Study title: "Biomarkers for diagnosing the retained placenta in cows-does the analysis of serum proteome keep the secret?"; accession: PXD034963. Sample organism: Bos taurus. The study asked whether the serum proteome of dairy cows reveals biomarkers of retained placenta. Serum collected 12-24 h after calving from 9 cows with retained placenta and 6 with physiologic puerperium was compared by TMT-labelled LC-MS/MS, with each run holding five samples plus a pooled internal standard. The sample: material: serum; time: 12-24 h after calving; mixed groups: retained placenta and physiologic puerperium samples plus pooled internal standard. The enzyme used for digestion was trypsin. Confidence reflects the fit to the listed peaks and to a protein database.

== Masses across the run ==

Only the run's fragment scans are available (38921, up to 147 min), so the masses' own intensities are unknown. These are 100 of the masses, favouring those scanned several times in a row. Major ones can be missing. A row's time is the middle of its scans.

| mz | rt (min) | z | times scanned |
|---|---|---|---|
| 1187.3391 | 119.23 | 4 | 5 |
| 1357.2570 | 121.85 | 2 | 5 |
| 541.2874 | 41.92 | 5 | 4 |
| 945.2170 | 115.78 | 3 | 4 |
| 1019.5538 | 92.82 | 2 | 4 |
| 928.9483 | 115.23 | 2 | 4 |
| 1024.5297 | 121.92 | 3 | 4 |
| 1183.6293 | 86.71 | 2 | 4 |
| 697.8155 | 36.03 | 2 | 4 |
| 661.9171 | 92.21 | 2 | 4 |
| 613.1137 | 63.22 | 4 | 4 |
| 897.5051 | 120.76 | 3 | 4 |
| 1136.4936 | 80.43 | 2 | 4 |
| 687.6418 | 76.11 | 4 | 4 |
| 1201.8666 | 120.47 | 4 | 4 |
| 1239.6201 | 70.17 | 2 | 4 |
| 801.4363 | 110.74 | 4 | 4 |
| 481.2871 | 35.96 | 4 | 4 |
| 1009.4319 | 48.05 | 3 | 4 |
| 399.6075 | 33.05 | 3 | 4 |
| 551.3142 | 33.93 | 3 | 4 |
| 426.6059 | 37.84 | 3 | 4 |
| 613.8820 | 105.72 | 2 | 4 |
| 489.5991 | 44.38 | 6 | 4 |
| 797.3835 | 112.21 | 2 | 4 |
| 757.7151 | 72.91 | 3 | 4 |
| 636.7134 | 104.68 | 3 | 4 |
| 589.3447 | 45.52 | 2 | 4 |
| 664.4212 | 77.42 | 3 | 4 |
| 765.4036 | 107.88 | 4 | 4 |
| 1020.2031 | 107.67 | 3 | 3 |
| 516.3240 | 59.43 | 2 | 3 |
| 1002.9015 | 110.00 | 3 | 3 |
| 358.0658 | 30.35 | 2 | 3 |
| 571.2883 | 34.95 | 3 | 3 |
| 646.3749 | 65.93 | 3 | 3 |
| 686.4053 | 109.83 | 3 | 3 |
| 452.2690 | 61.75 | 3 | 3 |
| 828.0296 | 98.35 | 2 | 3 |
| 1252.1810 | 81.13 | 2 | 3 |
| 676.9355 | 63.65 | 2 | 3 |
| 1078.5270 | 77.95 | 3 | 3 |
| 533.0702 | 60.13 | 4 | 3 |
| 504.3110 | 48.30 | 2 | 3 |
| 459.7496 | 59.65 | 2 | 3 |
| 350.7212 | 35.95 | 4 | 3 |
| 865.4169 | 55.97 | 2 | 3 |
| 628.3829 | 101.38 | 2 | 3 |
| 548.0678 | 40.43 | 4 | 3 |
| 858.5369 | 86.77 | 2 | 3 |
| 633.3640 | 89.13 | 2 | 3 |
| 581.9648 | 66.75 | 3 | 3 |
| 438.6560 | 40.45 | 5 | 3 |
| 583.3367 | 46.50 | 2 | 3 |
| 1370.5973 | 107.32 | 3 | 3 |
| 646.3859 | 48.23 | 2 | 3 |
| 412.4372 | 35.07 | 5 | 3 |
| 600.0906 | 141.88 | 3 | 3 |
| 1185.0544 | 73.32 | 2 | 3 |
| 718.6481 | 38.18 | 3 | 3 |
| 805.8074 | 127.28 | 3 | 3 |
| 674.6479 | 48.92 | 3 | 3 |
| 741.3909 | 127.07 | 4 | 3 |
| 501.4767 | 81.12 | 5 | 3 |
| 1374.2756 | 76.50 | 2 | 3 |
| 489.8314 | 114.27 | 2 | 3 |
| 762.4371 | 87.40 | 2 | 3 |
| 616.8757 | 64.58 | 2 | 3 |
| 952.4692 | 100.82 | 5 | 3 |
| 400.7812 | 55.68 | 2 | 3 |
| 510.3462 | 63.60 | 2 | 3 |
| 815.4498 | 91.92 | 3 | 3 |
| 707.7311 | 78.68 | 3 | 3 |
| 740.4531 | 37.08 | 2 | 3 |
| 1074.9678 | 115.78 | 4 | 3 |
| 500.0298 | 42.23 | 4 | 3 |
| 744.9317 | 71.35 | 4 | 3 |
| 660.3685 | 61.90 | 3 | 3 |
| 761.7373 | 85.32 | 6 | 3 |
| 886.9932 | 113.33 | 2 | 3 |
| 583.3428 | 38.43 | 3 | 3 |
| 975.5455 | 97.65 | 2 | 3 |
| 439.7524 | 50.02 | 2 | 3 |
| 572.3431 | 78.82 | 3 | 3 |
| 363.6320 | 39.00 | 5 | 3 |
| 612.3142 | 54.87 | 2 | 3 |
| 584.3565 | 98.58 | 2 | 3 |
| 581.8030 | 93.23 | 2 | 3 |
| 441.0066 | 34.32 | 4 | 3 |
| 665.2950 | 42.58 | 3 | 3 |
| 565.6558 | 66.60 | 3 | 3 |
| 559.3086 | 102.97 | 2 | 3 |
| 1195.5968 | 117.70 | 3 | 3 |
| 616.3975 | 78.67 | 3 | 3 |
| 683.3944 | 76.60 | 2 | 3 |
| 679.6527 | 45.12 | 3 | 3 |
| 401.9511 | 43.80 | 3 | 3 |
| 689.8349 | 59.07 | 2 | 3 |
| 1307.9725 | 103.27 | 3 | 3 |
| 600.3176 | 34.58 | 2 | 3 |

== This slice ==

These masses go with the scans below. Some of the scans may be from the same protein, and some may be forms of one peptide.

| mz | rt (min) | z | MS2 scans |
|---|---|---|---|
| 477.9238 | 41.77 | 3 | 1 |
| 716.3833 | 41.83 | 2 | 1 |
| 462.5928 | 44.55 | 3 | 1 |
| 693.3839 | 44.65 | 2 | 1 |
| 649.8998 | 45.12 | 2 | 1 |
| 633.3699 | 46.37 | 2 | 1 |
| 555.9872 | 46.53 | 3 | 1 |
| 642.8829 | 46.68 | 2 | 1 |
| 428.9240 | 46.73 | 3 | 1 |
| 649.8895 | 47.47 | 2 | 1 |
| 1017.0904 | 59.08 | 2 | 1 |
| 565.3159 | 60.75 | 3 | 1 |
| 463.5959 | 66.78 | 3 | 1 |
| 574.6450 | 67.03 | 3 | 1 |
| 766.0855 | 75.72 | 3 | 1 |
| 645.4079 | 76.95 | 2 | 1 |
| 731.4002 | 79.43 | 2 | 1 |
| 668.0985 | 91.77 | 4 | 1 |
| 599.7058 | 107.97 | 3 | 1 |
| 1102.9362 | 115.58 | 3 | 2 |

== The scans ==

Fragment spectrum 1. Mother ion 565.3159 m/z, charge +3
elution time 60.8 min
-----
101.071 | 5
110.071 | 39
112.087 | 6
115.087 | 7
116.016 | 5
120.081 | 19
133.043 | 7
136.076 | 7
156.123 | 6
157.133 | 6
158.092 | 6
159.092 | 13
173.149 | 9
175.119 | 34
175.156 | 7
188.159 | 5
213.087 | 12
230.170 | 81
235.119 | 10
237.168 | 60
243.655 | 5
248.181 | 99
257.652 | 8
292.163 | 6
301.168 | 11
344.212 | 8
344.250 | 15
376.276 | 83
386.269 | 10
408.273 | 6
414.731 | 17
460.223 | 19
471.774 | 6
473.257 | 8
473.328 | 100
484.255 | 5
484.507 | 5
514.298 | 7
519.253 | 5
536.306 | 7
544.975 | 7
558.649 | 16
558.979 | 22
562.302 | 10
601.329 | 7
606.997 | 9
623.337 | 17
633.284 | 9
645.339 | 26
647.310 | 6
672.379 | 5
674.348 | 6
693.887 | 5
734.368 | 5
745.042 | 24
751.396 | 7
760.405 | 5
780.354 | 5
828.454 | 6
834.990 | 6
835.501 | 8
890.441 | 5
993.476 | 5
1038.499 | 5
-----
Peak assignments: 101.071 [immonium Q], 110.071 [immonium H], 120.081 [immonium F], 133.043 [immonium C(cam)], 230.170 [tag ion], 257.652 [b(2)++], 292.163 [b(3)-H2O++], 301.168 [b(3)++], 376.276 [y(1)], 414.731 [b(5)++], 514.298 [b(2)], 536.306 [y(2)], 558.649 [p-H2O+++], 558.979 [p-H2O+++ iso1], 601.329 [b(3)], 623.337 [y(3)], 734.368 [y(4)-NH3], 751.396 [y(4)], 828.454 [b(5)]
Match: (tmt)-FHSLNIQSC(cam)K(tmt) via the M+2 peak (near certain)
From: Lipopolysaccharide-binding protein (LBP, Q2TBI0)

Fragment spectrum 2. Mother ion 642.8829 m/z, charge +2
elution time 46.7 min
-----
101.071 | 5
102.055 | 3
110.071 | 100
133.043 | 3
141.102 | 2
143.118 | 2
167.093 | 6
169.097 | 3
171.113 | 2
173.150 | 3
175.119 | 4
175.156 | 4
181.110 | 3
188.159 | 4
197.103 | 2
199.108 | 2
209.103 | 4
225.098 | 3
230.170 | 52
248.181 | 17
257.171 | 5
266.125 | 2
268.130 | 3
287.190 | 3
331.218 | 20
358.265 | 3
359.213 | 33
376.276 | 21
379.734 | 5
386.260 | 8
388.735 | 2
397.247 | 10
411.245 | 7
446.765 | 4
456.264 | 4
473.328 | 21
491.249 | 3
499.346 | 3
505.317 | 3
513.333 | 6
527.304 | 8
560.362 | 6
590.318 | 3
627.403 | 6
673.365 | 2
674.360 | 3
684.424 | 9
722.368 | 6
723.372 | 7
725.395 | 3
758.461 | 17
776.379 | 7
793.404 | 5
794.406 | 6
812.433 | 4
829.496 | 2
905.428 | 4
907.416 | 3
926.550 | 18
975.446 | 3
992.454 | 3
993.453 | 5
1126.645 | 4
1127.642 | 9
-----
Peak assignments: 102.055 [immonium E], 230.170 [tag ion], 331.218 [a(1)], 358.265 [y(1)-H2O], 359.213 [b(1)], 376.276 [y(1)], 379.734 [y(5)++], 456.264 [b(2)], 473.328 [y(2)], 527.304 [b(3)], 560.362 [y(3)], 758.461 [y(5)], 812.433 [b(6)], 829.496 [y(6)], 926.550 [y(7)]
Match: (tmt)-EPAPTSPK(tmt) (near certain)
From: Proteoglycan 4 (PRG4, G3MYM8)
Probably mixed in: (tmt)-TC(cam)VADESHAGC(cam)EK(tmt) [z=3] - 491.249 [b(2)], 505.317 [y(2)], 590.318 [b(3)], 722.368 [y(4)], 776.379 [b(5)], 793.404 [y(5)], 905.428 [b(6)], 992.454 [b(7)]

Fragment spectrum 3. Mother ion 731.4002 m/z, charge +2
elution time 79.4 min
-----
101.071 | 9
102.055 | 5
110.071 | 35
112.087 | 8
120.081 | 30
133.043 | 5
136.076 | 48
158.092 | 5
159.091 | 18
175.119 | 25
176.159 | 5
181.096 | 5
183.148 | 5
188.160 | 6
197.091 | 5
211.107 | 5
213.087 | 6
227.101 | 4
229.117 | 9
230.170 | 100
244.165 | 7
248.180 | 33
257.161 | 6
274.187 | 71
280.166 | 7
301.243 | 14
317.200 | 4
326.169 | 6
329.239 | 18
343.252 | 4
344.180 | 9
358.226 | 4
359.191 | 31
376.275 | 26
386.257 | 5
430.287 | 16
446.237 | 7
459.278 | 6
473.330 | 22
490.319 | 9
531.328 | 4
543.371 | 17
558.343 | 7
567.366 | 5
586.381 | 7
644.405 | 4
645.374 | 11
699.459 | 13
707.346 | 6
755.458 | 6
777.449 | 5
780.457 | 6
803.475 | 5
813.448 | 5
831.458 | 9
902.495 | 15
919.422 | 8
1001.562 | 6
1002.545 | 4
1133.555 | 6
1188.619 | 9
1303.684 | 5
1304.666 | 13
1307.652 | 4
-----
Peak assignments: 112.087 [immonium R-NH3], 120.081 [immonium F], 158.092 [y(1)-NH3], 175.119 [y(1)], 230.170 [tag ion], 257.161 [y(2)-NH3], 274.187 [y(2)], 301.243 [a(1)], 326.169 [int LPD], 329.239 [b(1)], 430.287 [b(2)], 446.237 [y(4)], 543.371 [b(3)], 707.346 [y(6)], 755.458 [b(5)], 919.422 [y(8)], 1133.555 [y(10)], 1188.619 [b(9)]
Match: (tmt)-VTLPDFNGDVR (near certain)
From: Lipopolysaccharide-binding protein (LBP, Q2TBI0)

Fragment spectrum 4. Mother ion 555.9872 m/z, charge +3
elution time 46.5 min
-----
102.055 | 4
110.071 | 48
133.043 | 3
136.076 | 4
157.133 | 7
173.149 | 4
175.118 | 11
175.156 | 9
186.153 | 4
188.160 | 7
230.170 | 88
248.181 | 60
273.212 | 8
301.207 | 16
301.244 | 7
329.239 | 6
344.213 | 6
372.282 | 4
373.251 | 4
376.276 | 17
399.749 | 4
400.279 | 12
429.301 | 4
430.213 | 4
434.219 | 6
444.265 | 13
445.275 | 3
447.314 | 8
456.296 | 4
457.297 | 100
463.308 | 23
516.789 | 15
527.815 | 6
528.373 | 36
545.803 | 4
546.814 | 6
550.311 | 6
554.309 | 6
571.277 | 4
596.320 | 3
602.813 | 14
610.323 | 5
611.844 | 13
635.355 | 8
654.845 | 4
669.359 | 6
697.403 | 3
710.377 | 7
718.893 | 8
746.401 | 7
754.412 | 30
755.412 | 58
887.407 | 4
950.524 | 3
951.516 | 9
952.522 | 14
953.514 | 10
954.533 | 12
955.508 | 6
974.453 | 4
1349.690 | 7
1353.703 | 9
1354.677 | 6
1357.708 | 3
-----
Peak assignments: -
Match: unknown

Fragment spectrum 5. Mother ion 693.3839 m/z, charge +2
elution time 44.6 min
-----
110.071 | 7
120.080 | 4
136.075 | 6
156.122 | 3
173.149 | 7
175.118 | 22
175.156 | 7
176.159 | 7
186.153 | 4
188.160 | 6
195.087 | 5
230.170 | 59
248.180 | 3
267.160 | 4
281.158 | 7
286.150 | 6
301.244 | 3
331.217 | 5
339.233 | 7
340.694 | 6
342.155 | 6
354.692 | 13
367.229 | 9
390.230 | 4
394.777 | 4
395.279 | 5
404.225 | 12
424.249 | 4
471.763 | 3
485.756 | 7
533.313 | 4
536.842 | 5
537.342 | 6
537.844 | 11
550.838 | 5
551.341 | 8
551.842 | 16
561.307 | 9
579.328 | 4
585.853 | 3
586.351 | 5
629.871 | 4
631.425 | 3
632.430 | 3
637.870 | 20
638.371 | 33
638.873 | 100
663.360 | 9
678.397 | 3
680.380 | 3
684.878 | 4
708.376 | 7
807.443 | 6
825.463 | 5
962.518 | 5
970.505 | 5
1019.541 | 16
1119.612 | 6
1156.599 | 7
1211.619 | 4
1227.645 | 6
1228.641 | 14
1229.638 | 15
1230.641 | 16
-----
Peak assignments: 110.071 [immonium H], 120.080 [immonium F], 136.075 [immonium Y], 175.118 [y(1)], 230.170 [tag ion], 286.150 [y(2)-NH3], 339.233 [a(1)], 342.155 [int GHF], 354.692 [b(4)++], 367.229 [b(1)], 404.225 [b(5)++], 424.249 [b(2)], 485.756 [b(6)++], 533.313 [a(3)], 561.307 [b(3)], 579.328 [y(4)], 678.397 [y(5)], 680.380 [a(4)], 684.878 [p-NH3++], 708.376 [b(4)], 807.443 [b(5)], 825.463 [y(6)], 962.518 [y(7)], 970.505 [b(6)], 1019.541 [y(8)]
Match: (tmt)-HGHFVYIQR (near certain)
From: Sushi domain-containing protein (G3N0S9)

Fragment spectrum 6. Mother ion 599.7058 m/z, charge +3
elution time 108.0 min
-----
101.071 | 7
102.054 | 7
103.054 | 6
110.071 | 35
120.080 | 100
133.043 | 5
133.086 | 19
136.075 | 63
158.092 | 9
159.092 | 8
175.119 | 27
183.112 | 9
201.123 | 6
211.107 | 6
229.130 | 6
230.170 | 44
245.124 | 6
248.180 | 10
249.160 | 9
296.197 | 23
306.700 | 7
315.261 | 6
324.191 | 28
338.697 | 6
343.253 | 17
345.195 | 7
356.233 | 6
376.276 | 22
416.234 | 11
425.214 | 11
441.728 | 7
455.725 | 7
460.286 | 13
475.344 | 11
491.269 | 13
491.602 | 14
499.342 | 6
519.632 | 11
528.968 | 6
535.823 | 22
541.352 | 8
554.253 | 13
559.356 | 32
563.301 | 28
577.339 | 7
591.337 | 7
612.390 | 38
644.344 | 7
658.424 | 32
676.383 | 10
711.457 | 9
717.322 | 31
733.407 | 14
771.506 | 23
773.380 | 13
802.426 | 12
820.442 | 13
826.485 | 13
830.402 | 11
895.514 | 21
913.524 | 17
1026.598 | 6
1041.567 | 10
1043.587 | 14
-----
Peak assignments: 158.092 [y(1)-NH3], 175.119 [y(1)], 229.130 [y(2)-NH3], 230.170 [tag ion], 315.261 [a(1)], 343.253 [b(1)], 460.286 [y(4)], 541.352 [b(3)], 559.356 [y(5)], 612.390 [b(4)], 658.424 [y(6)], 711.457 [b(5)], 771.506 [y(7)], 826.485 [b(6)], 895.514 [b(7)-H2O], 913.524 [b(7)], 1026.598 [b(8)]
Match: (tmt)-LPTAVDSLLVVTLAR (near certain)
From: Peptidoglycan recognition protein 1 (PGLYRP2, E1BH94)

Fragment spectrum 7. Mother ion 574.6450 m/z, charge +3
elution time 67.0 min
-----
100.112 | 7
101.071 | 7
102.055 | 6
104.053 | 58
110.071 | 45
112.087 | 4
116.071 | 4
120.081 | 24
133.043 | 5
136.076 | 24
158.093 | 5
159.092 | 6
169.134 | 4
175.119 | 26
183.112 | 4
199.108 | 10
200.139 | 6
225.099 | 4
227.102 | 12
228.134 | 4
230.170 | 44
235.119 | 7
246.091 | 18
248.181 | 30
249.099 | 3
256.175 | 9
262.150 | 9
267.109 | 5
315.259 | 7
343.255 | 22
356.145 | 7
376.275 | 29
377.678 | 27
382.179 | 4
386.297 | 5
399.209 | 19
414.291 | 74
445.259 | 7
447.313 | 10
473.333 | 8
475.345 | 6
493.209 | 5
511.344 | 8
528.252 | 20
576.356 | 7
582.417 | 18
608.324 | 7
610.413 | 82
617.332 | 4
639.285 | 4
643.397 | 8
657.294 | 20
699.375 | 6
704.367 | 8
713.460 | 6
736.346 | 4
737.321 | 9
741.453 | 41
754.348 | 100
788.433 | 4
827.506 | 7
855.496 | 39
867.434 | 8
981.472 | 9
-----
Peak assignments: 102.055 [immonium E], 104.053 [immonium M], 110.071 [immonium H], 112.087 [immonium R-NH3], 158.093 [y(1)-NH3], 175.119 [y(1)], 199.108 [int PE-CO], 200.139 [int NL-CO], 225.099 [int HS], 227.102 [int PE], 228.134 [int NL], 230.170 [tag ion], 246.091 [int MN], 249.099 [int EH-H2O], 262.150 [y(2)], 267.109 [int EH], 315.259 [a(1)], 343.255 [b(1)], 356.145 [int PEE], 377.678 [y(6)++], 382.179 [y(3)-NH3], 386.297 [a(2)], 399.209 [y(3)], 414.291 [b(2)], 511.344 [b(3)], 528.252 [y(4)], 582.417 [a(4)], 610.413 [b(4)], 639.285 [y(5)-H2O], 657.294 [y(5)], 713.460 [a(5)], 737.321 [y(6)-NH3], 741.453 [b(5)], 754.348 [y(6)], 827.506 [a(6)], 855.496 [b(6)], 867.434 [y(7)], 981.472 [y(8)]
Match: (tmt)-LAPVMNLPEEHSR (near certain)
From: Lipopolysaccharide-binding protein (LBP, Q2TBI0)

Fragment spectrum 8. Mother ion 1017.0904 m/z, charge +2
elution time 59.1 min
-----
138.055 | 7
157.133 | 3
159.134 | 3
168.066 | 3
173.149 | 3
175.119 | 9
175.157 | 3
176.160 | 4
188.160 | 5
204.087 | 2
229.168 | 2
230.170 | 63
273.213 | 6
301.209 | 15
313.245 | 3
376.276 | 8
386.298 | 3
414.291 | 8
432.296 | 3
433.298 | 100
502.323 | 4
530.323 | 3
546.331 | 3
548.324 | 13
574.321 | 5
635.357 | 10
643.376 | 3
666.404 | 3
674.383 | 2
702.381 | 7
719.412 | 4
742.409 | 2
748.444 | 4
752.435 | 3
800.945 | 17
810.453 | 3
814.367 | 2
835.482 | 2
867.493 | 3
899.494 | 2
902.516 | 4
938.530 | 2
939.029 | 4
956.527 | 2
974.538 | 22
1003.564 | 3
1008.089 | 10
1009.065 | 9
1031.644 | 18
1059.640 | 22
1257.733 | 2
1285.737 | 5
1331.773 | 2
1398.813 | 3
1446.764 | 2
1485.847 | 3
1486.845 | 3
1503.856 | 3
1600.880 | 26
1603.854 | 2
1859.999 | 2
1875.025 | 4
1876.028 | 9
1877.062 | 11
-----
Peak assignments: 230.170 [tag ion], 273.213 [a(1)], 301.209 [b(1)], 376.276 [y(1)], 386.298 [a(2)], 414.291 [b(2)], 433.298 [y(2)], 546.331 [a(3)], 548.324 [y(3)], 574.321 [b(3)], 635.357 [y(4)], 643.376 [b(7)++], 666.404 [y(8)++], 674.383 [a(4)], 702.381 [b(4)], 748.444 [y(5)], 800.945 [b(10)++], 810.453 [y(10)++], 956.527 [y(7)-H2O], 974.538 [y(7)], 1008.089 [p-H2O++], 1031.644 [a(5)], 1059.640 [b(5)], 1257.733 [a(7)], 1285.737 [b(7)], 1398.813 [b(8)], 1485.847 [b(9)], 1486.845 [b(9) iso1], 1600.880 [b(10)]
Match: (tmt)-ALC(cam)QK(tmt)PEISN(deam)GK(tmt) (near certain)
From: Sushi domain-containing protein (G3N0S9)

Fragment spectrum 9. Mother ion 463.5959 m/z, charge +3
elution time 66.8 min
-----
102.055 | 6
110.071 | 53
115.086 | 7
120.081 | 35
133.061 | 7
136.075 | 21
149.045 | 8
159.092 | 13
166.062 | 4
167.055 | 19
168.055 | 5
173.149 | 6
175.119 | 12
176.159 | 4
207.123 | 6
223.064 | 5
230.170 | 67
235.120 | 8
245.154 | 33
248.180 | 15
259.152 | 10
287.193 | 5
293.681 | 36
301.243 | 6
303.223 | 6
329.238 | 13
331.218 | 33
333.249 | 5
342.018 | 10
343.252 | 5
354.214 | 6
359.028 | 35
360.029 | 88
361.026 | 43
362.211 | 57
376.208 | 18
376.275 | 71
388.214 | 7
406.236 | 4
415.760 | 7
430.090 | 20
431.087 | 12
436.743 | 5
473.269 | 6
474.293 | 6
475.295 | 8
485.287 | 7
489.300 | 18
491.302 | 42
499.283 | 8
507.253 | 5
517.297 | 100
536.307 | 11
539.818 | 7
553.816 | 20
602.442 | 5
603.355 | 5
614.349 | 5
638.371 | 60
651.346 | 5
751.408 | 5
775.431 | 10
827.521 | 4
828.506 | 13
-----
Peak assignments: 110.071 [immonium H], 120.081 [immonium F], 159.092 [immonium W], 207.123 [int PH-CO], 230.170 [tag ion], 235.120 [int PH], 303.223 [a(1)], 331.218 [b(1)], 376.208 [b(4)++], 376.275 [y(1)], 388.214 [y(4)++], 436.743 [y(5)++], 489.300 [a(2)], 491.302 [y(2)], 499.283 [b(2)-H2O], 507.253 [b(6)++], 517.297 [b(2)], 614.349 [b(3)], 638.371 [y(3)], 751.408 [b(4)], 775.431 [y(4)]
Match: (tmt)-TWPHFDK(tmt) (near certain)
From: Peptidoglycan recognition protein 1 (PGLYRP2, E1BH94)

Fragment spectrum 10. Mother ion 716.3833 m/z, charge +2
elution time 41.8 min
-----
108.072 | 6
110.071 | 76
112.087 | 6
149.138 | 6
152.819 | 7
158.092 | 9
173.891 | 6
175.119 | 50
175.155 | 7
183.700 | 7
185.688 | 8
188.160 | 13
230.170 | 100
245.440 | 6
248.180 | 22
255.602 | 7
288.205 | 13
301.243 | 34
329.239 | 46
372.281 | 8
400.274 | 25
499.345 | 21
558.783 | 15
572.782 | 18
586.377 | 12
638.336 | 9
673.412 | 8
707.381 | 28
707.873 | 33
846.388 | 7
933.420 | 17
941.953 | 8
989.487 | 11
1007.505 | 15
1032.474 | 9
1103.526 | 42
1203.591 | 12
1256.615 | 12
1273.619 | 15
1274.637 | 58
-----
Peak assignments: 110.071 [immonium H], 112.087 [immonium R-NH3], 158.092 [y(1)-NH3], 175.119 [y(1)], 230.170 [tag ion], 288.205 [y(2)], 301.243 [a(1)], 329.239 [b(1)], 372.281 [a(2)], 400.274 [b(2)], 499.345 [b(3)], 572.782 [b(9)++], 586.377 [b(4)], 673.412 [b(5)], 707.381 [p-H2O++], 707.873 [p-NH3++], 846.388 [y(7)], 933.420 [y(8)], 989.487 [b(8)-H2O], 1007.505 [b(8)], 1103.526 [y(10)]
Match: (tmt)-VAVSSC(cam)SSHIR (near certain)
From: Lipopolysaccharide-binding protein (LBP, Q2TBI0)

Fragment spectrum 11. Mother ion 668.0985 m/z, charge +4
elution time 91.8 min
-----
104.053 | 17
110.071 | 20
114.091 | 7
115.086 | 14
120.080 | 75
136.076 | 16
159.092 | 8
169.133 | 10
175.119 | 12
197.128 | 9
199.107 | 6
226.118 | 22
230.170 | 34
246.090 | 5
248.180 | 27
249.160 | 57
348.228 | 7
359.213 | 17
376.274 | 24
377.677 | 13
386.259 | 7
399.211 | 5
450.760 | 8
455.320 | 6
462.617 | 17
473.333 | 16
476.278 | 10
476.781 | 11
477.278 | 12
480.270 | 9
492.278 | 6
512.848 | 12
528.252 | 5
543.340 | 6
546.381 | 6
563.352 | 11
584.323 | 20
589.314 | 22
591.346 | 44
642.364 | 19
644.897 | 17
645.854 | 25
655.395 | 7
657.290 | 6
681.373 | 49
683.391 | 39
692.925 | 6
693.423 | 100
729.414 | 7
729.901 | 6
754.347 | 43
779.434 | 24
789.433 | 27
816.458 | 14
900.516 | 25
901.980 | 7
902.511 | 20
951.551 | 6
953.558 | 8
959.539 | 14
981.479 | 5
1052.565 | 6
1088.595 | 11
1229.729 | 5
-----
Against scan 7, this peptide measures about 947.45 Da heavier. Shared peaks include that scan's y(1), y(3), y(4), y(5), y(6), y(6)++ and y(8).
Peak assignments: 104.053 [immonium M], 110.071 [immonium H], 120.080 [immonium F], 175.119 [y(1)], 230.170 [tag ion], 377.677 [y(6)++], 399.211 [y(3)], 528.252 [y(4)], 589.314 [b(8)++], 645.854 [b(9)++], 657.290 [y(5)], 681.373 [b(10)++], 729.901 [b(11)++], 754.347 [y(6)], 779.434 [b(12)++], 901.980 [b(14)++], 981.479 [y(8)]
Match: (tmt)-DDRFPVAFLAPVMNLPEEHSR (near certain)
From: Lipopolysaccharide-binding protein (LBP, Q2TBI0)

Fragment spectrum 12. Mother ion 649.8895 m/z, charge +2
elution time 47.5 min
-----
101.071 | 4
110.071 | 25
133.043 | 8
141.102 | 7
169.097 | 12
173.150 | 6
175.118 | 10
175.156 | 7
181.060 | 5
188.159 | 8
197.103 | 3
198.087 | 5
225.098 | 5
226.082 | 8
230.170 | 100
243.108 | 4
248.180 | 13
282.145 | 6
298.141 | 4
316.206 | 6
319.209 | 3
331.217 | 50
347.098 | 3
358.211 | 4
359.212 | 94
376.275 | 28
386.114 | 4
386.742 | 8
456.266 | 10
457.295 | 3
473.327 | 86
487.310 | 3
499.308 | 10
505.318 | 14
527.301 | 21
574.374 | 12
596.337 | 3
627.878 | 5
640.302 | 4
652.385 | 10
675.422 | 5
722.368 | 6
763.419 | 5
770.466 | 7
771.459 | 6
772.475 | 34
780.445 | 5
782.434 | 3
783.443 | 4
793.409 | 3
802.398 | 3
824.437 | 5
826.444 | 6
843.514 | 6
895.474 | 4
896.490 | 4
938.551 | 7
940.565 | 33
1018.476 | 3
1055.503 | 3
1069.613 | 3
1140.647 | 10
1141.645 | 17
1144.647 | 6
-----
Peak assignments: 141.102 [int PA-CO], 169.097 [int PA], 230.170 [tag ion], 331.217 [a(1)], 359.212 [b(1)], 376.275 [y(1)], 386.742 [y(5)++], 456.266 [b(2)], 473.327 [y(2)], 499.308 [a(3)], 527.301 [b(3)], 574.374 [y(3)], 675.422 [y(4)], 772.475 [y(5)], 826.444 [b(6)], 843.514 [y(6)], 940.565 [y(7)]
Match: (tmt)-EPAPTTPK(tmt) (near certain)
From: Proteoglycan 4 (PRG4, G3MYM8)

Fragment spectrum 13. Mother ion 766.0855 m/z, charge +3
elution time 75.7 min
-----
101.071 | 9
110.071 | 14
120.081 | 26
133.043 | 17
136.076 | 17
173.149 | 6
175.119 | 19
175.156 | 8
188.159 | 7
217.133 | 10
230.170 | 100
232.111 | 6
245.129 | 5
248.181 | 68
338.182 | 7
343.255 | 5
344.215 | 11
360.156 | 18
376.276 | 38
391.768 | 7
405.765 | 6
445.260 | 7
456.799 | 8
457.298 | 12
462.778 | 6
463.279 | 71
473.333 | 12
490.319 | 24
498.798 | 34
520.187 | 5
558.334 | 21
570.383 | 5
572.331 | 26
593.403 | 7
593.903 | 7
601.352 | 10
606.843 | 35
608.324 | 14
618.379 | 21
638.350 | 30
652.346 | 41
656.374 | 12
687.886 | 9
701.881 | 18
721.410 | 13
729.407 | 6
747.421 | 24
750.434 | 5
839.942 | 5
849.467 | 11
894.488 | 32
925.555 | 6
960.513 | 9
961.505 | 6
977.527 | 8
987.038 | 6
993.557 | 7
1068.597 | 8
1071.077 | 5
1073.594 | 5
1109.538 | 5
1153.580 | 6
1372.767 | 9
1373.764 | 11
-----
Peak assignments: 136.076 [immonium Y], 175.119 [y(1)], 230.170 [tag ion], 463.279 [y(8)-H2O++], 473.333 [a(3)], 894.488 [b(15)-NH3++], 925.555 [y(8)-H2O], 960.513 [b(16)++]
Match: (tmt)-SALYSSSDPLTLLRADTVR via the M+2 peak (toss-up); else (tmt)-NLPIPDTIQDVENNQK(tmt) (long shot)
More than one peptide fits the precursor and some of the fragments.
From: Sulfhydryl oxidase (QSOX1, F1MM32), if the peptide is right

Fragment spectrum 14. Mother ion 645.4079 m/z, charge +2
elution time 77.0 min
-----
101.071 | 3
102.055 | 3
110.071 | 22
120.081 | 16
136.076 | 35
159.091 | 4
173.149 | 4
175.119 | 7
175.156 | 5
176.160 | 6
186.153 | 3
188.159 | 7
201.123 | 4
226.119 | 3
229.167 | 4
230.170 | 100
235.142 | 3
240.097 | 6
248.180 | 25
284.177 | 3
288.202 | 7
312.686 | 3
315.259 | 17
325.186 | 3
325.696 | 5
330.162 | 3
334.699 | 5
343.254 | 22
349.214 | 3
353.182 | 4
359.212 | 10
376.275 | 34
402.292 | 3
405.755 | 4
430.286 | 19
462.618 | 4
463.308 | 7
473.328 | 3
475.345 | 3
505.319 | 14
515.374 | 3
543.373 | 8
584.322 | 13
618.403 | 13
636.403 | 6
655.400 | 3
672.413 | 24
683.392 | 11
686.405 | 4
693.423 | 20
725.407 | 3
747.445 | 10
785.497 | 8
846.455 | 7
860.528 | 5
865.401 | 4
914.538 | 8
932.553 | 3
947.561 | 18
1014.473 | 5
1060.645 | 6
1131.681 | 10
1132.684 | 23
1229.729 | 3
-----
Peak assignments: 102.055 [immonium E], 230.170 [tag ion], 315.259 [a(1)], 343.254 [b(1)], 376.275 [y(1)], 402.292 [a(2)], 430.286 [b(2)], 505.319 [y(2)], 515.374 [a(3)], 543.373 [b(3)], 618.403 [y(3)], 636.403 [p-H2O++], 672.413 [b(4)], 747.445 [y(4)], 785.497 [b(5)], 860.528 [y(5)], 914.538 [b(6)], 947.561 [y(6)]
Match: (tmt)-LSLEIEK(tmt) (near certain)
From: Sushi domain-containing protein (G3N0S9)

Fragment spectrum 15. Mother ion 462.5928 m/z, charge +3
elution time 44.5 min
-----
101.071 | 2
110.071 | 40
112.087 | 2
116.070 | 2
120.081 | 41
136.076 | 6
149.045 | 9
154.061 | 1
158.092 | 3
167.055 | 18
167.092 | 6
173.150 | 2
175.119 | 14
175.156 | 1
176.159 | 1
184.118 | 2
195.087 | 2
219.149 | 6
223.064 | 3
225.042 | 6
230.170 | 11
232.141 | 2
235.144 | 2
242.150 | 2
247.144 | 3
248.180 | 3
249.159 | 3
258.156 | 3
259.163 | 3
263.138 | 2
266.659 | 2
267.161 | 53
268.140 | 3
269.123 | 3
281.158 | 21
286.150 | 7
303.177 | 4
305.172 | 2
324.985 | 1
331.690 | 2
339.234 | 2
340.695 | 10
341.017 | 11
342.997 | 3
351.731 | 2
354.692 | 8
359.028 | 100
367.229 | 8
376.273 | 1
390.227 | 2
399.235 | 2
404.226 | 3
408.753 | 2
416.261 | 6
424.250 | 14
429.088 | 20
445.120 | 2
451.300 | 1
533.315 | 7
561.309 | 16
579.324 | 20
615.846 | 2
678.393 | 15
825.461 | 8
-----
The same neutral mass as scan 5, in a different charge state and at about the same time. Recurring here: scan 5's b(2), b(3), b(4)++, b(5)++, y(1), y(4), y(5) and y(6).
Peak assignments: 101.071 [immonium Q], 110.071 [immonium H], 112.087 [immonium R-NH3], 120.081 [immonium F], 136.076 [immonium Y], 158.092 [y(1)-NH3], 167.092 [int GH-CO], 175.119 [y(1)], 184.118 [b(1)++], 195.087 [int GH], 219.149 [int FV-CO], 230.170 [tag ion], 235.144 [int VY-CO], 242.150 [int IQ], 247.144 [int FV], 263.138 [int VY], 281.158 [b(3)++], 286.150 [y(2)-NH3], 303.177 [y(2)], 339.234 [a(1)], 354.692 [b(4)++], 367.229 [b(1)], 399.235 [y(3)-NH3], 404.226 [b(5)++], 416.261 [y(3)], 424.250 [b(2)], 533.315 [a(3)], 561.309 [b(3)], 579.324 [y(4)], 678.393 [y(5)], 825.461 [y(6)]
Match: (tmt)-HGHFVYIQR (near certain)
From: Sushi domain-containing protein (G3N0S9)

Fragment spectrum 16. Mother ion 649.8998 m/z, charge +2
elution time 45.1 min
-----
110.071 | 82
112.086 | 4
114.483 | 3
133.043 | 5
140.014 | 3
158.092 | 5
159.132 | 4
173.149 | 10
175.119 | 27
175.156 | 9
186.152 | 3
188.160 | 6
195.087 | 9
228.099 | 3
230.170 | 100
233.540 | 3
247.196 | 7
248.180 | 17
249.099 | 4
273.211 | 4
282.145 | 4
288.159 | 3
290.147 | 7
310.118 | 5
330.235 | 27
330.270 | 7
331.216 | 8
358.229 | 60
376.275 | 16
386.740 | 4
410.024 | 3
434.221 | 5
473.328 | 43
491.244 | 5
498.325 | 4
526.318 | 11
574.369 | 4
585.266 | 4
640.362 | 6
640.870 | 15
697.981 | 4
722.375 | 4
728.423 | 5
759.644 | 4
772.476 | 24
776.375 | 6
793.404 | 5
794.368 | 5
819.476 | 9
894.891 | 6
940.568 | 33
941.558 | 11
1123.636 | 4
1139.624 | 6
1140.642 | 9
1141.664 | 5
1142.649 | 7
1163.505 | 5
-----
Peak assignments: 230.170 [tag ion], 330.235 [a(1)], 358.229 [b(1)], 376.275 [y(1)], 386.740 [y(5)++], 473.328 [y(2)], 498.325 [a(3)], 526.318 [b(3)], 574.369 [y(3)], 772.476 [y(5)], 940.568 [y(7)]
Match: (tmt)-QPAPTTPK(tmt) via the M+1 peak (very likely)
From: Proteoglycan 4 (PRG4, G3MYM8)

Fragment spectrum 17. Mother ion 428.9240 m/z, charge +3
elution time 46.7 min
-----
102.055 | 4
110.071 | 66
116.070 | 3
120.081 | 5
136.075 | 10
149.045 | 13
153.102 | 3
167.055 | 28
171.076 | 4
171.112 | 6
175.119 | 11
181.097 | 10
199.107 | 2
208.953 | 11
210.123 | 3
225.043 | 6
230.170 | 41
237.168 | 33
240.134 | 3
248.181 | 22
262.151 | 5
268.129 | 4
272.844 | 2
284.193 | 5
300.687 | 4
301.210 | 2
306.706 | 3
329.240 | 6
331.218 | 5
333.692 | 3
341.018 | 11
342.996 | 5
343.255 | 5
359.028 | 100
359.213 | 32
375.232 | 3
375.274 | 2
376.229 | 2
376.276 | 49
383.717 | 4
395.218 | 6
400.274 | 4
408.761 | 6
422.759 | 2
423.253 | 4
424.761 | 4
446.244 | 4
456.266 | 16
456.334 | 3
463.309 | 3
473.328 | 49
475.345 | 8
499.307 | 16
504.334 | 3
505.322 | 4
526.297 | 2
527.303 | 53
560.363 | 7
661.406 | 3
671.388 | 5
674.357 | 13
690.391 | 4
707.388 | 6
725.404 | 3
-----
The same neutral mass as scan 2, at another charge and at about the same time. The peaks in common include that scan's b(1), b(2), b(3), y(1), y(2) and y(3).
Peak assignments: 102.055 [immonium E], 230.170 [tag ion], 237.168 [y(2)++], 331.218 [a(1)], 359.213 [b(1)], 376.276 [y(1)], 456.266 [b(2)], 473.328 [y(2)], 499.307 [a(3)], 527.303 [b(3)], 560.363 [y(3)], 661.406 [y(4)], 707.388 [b(5)-H2O], 725.404 [b(5)]
Match: (tmt)-EPAPTSPK(tmt) (near certain)
From: Proteoglycan 4 (PRG4, G3MYM8)

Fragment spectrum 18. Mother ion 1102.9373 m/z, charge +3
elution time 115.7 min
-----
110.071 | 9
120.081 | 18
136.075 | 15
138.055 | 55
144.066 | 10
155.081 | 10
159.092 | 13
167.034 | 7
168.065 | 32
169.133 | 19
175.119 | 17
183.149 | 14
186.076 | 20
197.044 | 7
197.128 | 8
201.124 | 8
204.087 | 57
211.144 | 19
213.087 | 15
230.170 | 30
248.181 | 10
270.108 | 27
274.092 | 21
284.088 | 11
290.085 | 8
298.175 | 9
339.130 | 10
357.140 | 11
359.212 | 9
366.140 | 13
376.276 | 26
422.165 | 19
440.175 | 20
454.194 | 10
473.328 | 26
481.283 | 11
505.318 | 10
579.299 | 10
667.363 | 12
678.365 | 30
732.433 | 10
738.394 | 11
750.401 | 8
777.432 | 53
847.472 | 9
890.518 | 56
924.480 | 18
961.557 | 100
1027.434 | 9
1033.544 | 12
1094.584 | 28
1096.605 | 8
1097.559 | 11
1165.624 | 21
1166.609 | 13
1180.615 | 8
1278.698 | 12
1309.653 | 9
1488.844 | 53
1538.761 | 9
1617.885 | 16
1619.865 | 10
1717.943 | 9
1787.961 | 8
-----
Peak assignments: 110.071 [immonium H], 136.075 [immonium Y], 159.092 [immonium W], 175.119 [y(1)], 183.149 [int PL-CO], 201.124 [int TV], 211.144 [int PL], 213.087 [int PD], 230.170 [tag ion], 270.108 [int PDG], 357.140 [int PDGS], 359.212 [b(1)], 579.299 [b(3)], 667.363 [y(6)], 678.365 [b(4)], 738.394 [y(7)], 777.432 [b(5)], 890.518 [b(6)], 924.480 [y(8)], 961.557 [b(7)], 1094.584 [y(10)], 1165.624 [y(11)], 1278.698 [y(12)], 1488.844 [y(14)], 1617.885 [y(15)]
Match: (tmt)-EYGVVLAPDGSTVAVEPLLAGLWAGLQGHR via the M+2 peak (near certain)
From: Peptidoglycan recognition protein 1 (PGLYRP2, E1BH94)

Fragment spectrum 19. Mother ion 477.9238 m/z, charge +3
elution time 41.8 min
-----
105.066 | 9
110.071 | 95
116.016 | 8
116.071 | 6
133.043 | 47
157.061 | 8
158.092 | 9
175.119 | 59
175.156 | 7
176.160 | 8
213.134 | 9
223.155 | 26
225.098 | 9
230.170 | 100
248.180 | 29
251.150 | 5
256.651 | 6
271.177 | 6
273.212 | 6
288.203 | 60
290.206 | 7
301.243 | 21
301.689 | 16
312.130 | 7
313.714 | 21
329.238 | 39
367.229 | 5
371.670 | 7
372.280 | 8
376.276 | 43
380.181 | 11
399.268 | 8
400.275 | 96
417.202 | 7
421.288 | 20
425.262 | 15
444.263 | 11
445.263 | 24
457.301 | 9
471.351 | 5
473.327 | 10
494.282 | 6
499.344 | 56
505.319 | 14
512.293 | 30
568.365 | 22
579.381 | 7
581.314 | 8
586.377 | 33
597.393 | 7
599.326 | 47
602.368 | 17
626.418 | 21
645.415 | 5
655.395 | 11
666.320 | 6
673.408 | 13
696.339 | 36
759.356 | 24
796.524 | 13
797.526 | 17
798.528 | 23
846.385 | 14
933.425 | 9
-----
The same neutral mass as scan 10, in a different charge state and at about the same time. The peaks in common include that scan's b(2), b(3), b(4), b(5), y(1), y(2), y(7) and y(8).
Peak assignments: 110.071 [immonium H], 133.043 [immonium C(cam)], 158.092 [y(1)-NH3], 175.119 [y(1)], 213.134 [y(3)++], 223.155 [int HI-CO], 225.098 [int SH], 230.170 [tag ion], 251.150 [int HI], 256.651 [y(4)++], 271.177 [y(2)-NH3], 288.203 [y(2)], 301.243 [a(1)], 312.130 [int SSH], 329.238 [b(1)], 371.670 [y(6)-NH3++], 372.280 [a(2)], 380.181 [y(6)++], 400.275 [b(2)], 425.262 [y(3)], 471.351 [a(3)], 494.282 [y(4)-H2O], 499.344 [b(3)], 512.293 [y(4)], 568.365 [b(4)-H2O], 581.314 [y(5)-H2O], 586.377 [b(4)], 599.326 [y(5)], 645.415 [a(5)], 655.395 [b(5)-H2O], 673.408 [b(5)], 759.356 [y(6)], 846.385 [y(7)], 933.425 [y(8)]
Match: (tmt)-VAVSSC(cam)SSHIR (near certain)
From: Lipopolysaccharide-binding protein (LBP, Q2TBI0)

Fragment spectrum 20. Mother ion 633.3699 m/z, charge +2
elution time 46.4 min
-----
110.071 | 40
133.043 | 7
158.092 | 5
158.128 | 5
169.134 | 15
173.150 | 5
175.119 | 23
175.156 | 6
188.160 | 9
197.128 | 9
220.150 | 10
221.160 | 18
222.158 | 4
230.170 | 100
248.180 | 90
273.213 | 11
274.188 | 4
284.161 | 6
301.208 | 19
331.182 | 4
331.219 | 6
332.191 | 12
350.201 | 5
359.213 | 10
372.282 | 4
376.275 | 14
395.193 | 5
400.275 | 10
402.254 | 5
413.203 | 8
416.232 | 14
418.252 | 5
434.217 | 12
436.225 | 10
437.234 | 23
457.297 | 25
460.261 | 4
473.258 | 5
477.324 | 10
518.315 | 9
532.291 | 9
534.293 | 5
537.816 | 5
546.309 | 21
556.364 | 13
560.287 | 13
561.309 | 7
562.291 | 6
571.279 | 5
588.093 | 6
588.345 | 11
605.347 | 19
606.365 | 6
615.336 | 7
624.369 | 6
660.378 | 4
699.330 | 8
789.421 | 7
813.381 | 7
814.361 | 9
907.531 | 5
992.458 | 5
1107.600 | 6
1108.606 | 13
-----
Peak assignments: 230.170 [tag ion], 331.219 [a(1)], 359.213 [b(1)], 376.275 [y(1)], 460.261 [b(2)], 477.324 [y(2)], 561.309 [b(3)], 606.365 [y(3)], 624.369 [p-H2O++], 660.378 [b(4)], 789.421 [b(5)], 907.531 [y(6)]
Match: (tmt)-ETTVETK(tmt) (very likely)
From: Proteoglycan 4 (PRG4, G3MYM8)

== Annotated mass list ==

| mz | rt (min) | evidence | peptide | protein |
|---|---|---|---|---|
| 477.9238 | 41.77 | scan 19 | (tmt)-VAVSSC(cam)SSHIR | LBP |
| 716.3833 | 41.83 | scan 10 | (tmt)-VAVSSC(cam)SSHIR | LBP |
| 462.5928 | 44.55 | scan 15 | (tmt)-HGHFVYIQR | Sushi domain-containing protein (G3N0S9) |
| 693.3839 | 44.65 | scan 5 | (tmt)-HGHFVYIQR | Sushi domain-containing protein (G3N0S9) |
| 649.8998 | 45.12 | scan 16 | (tmt)-QPAPTTPK(tmt) via the M+1 peak | PRG4 |
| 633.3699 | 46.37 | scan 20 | (tmt)-ETTVETK(tmt) | PRG4 |
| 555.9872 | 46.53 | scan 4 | unassigned | - |
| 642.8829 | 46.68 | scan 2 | (tmt)-EPAPTSPK(tmt) | PRG4 |
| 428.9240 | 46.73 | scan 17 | (tmt)-EPAPTSPK(tmt) | PRG4 |
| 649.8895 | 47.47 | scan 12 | (tmt)-EPAPTTPK(tmt) | PRG4 |
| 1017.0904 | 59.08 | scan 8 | (tmt)-ALC(cam)QK(tmt)PEISN(deam)GK(tmt) | Sushi domain-containing protein (G3N0S9) |
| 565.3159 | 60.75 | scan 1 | (tmt)-FHSLNIQSC(cam)K(tmt) via the M+2 peak | LBP |
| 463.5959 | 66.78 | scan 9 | (tmt)-TWPHFDK(tmt) | PGLYRP2 |
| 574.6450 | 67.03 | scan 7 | (tmt)-LAPVMNLPEEHSR | LBP |
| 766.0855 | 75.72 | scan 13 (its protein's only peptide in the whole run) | (tmt)-SALYSSSDPLTLLRADTVR via the M+2 peak (only a guess) | QSOX1, if the peptide is right (rests on one peptide) |
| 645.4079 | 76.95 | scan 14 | (tmt)-LSLEIEK(tmt) | Sushi domain-containing protein (G3N0S9) |
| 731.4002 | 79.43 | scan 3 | (tmt)-VTLPDFNGDVR | LBP |
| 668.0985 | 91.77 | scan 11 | (tmt)-DDRFPVAFLAPVMNLPEEHSR | LBP |
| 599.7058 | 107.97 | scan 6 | (tmt)-LPTAVDSLLVVTLAR | PGLYRP2 |
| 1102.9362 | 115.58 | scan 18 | (tmt)-EYGVVLAPDGSTVAVEPLLAGLWAGLQGHR via the M+2 peak | PGLYRP2 |

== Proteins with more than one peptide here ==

- Scans 1, 3, 7, 10, 11 and 19: 5 peptides of Lipopolysaccharide-binding protein (LBP, Q2TBI0). These scans cover residues 57-67, 78-87, 154-164 and 255-275 of its 481 residues.
- Scans 2, 12, 16, 17 and 20: 4 peptides of Proteoglycan 4 (PRG4, G3MYM8). These scans cover residues 188-194, 310-325 and 716-723 of its 1475 residues.
- Scans 5, 8, 14 and 15: 3 peptides of Sushi domain-containing protein (G3N0S9). These scans cover residues 35-43, 83-94 and 175-181 of its 192 residues.
- Scans 6, 9 and 18: 3 peptides of Peptidoglycan recognition protein 1 (PGLYRP2, E1BH94). These scans cover residues 117-146, 226-240 and 556-562 of its 591 residues.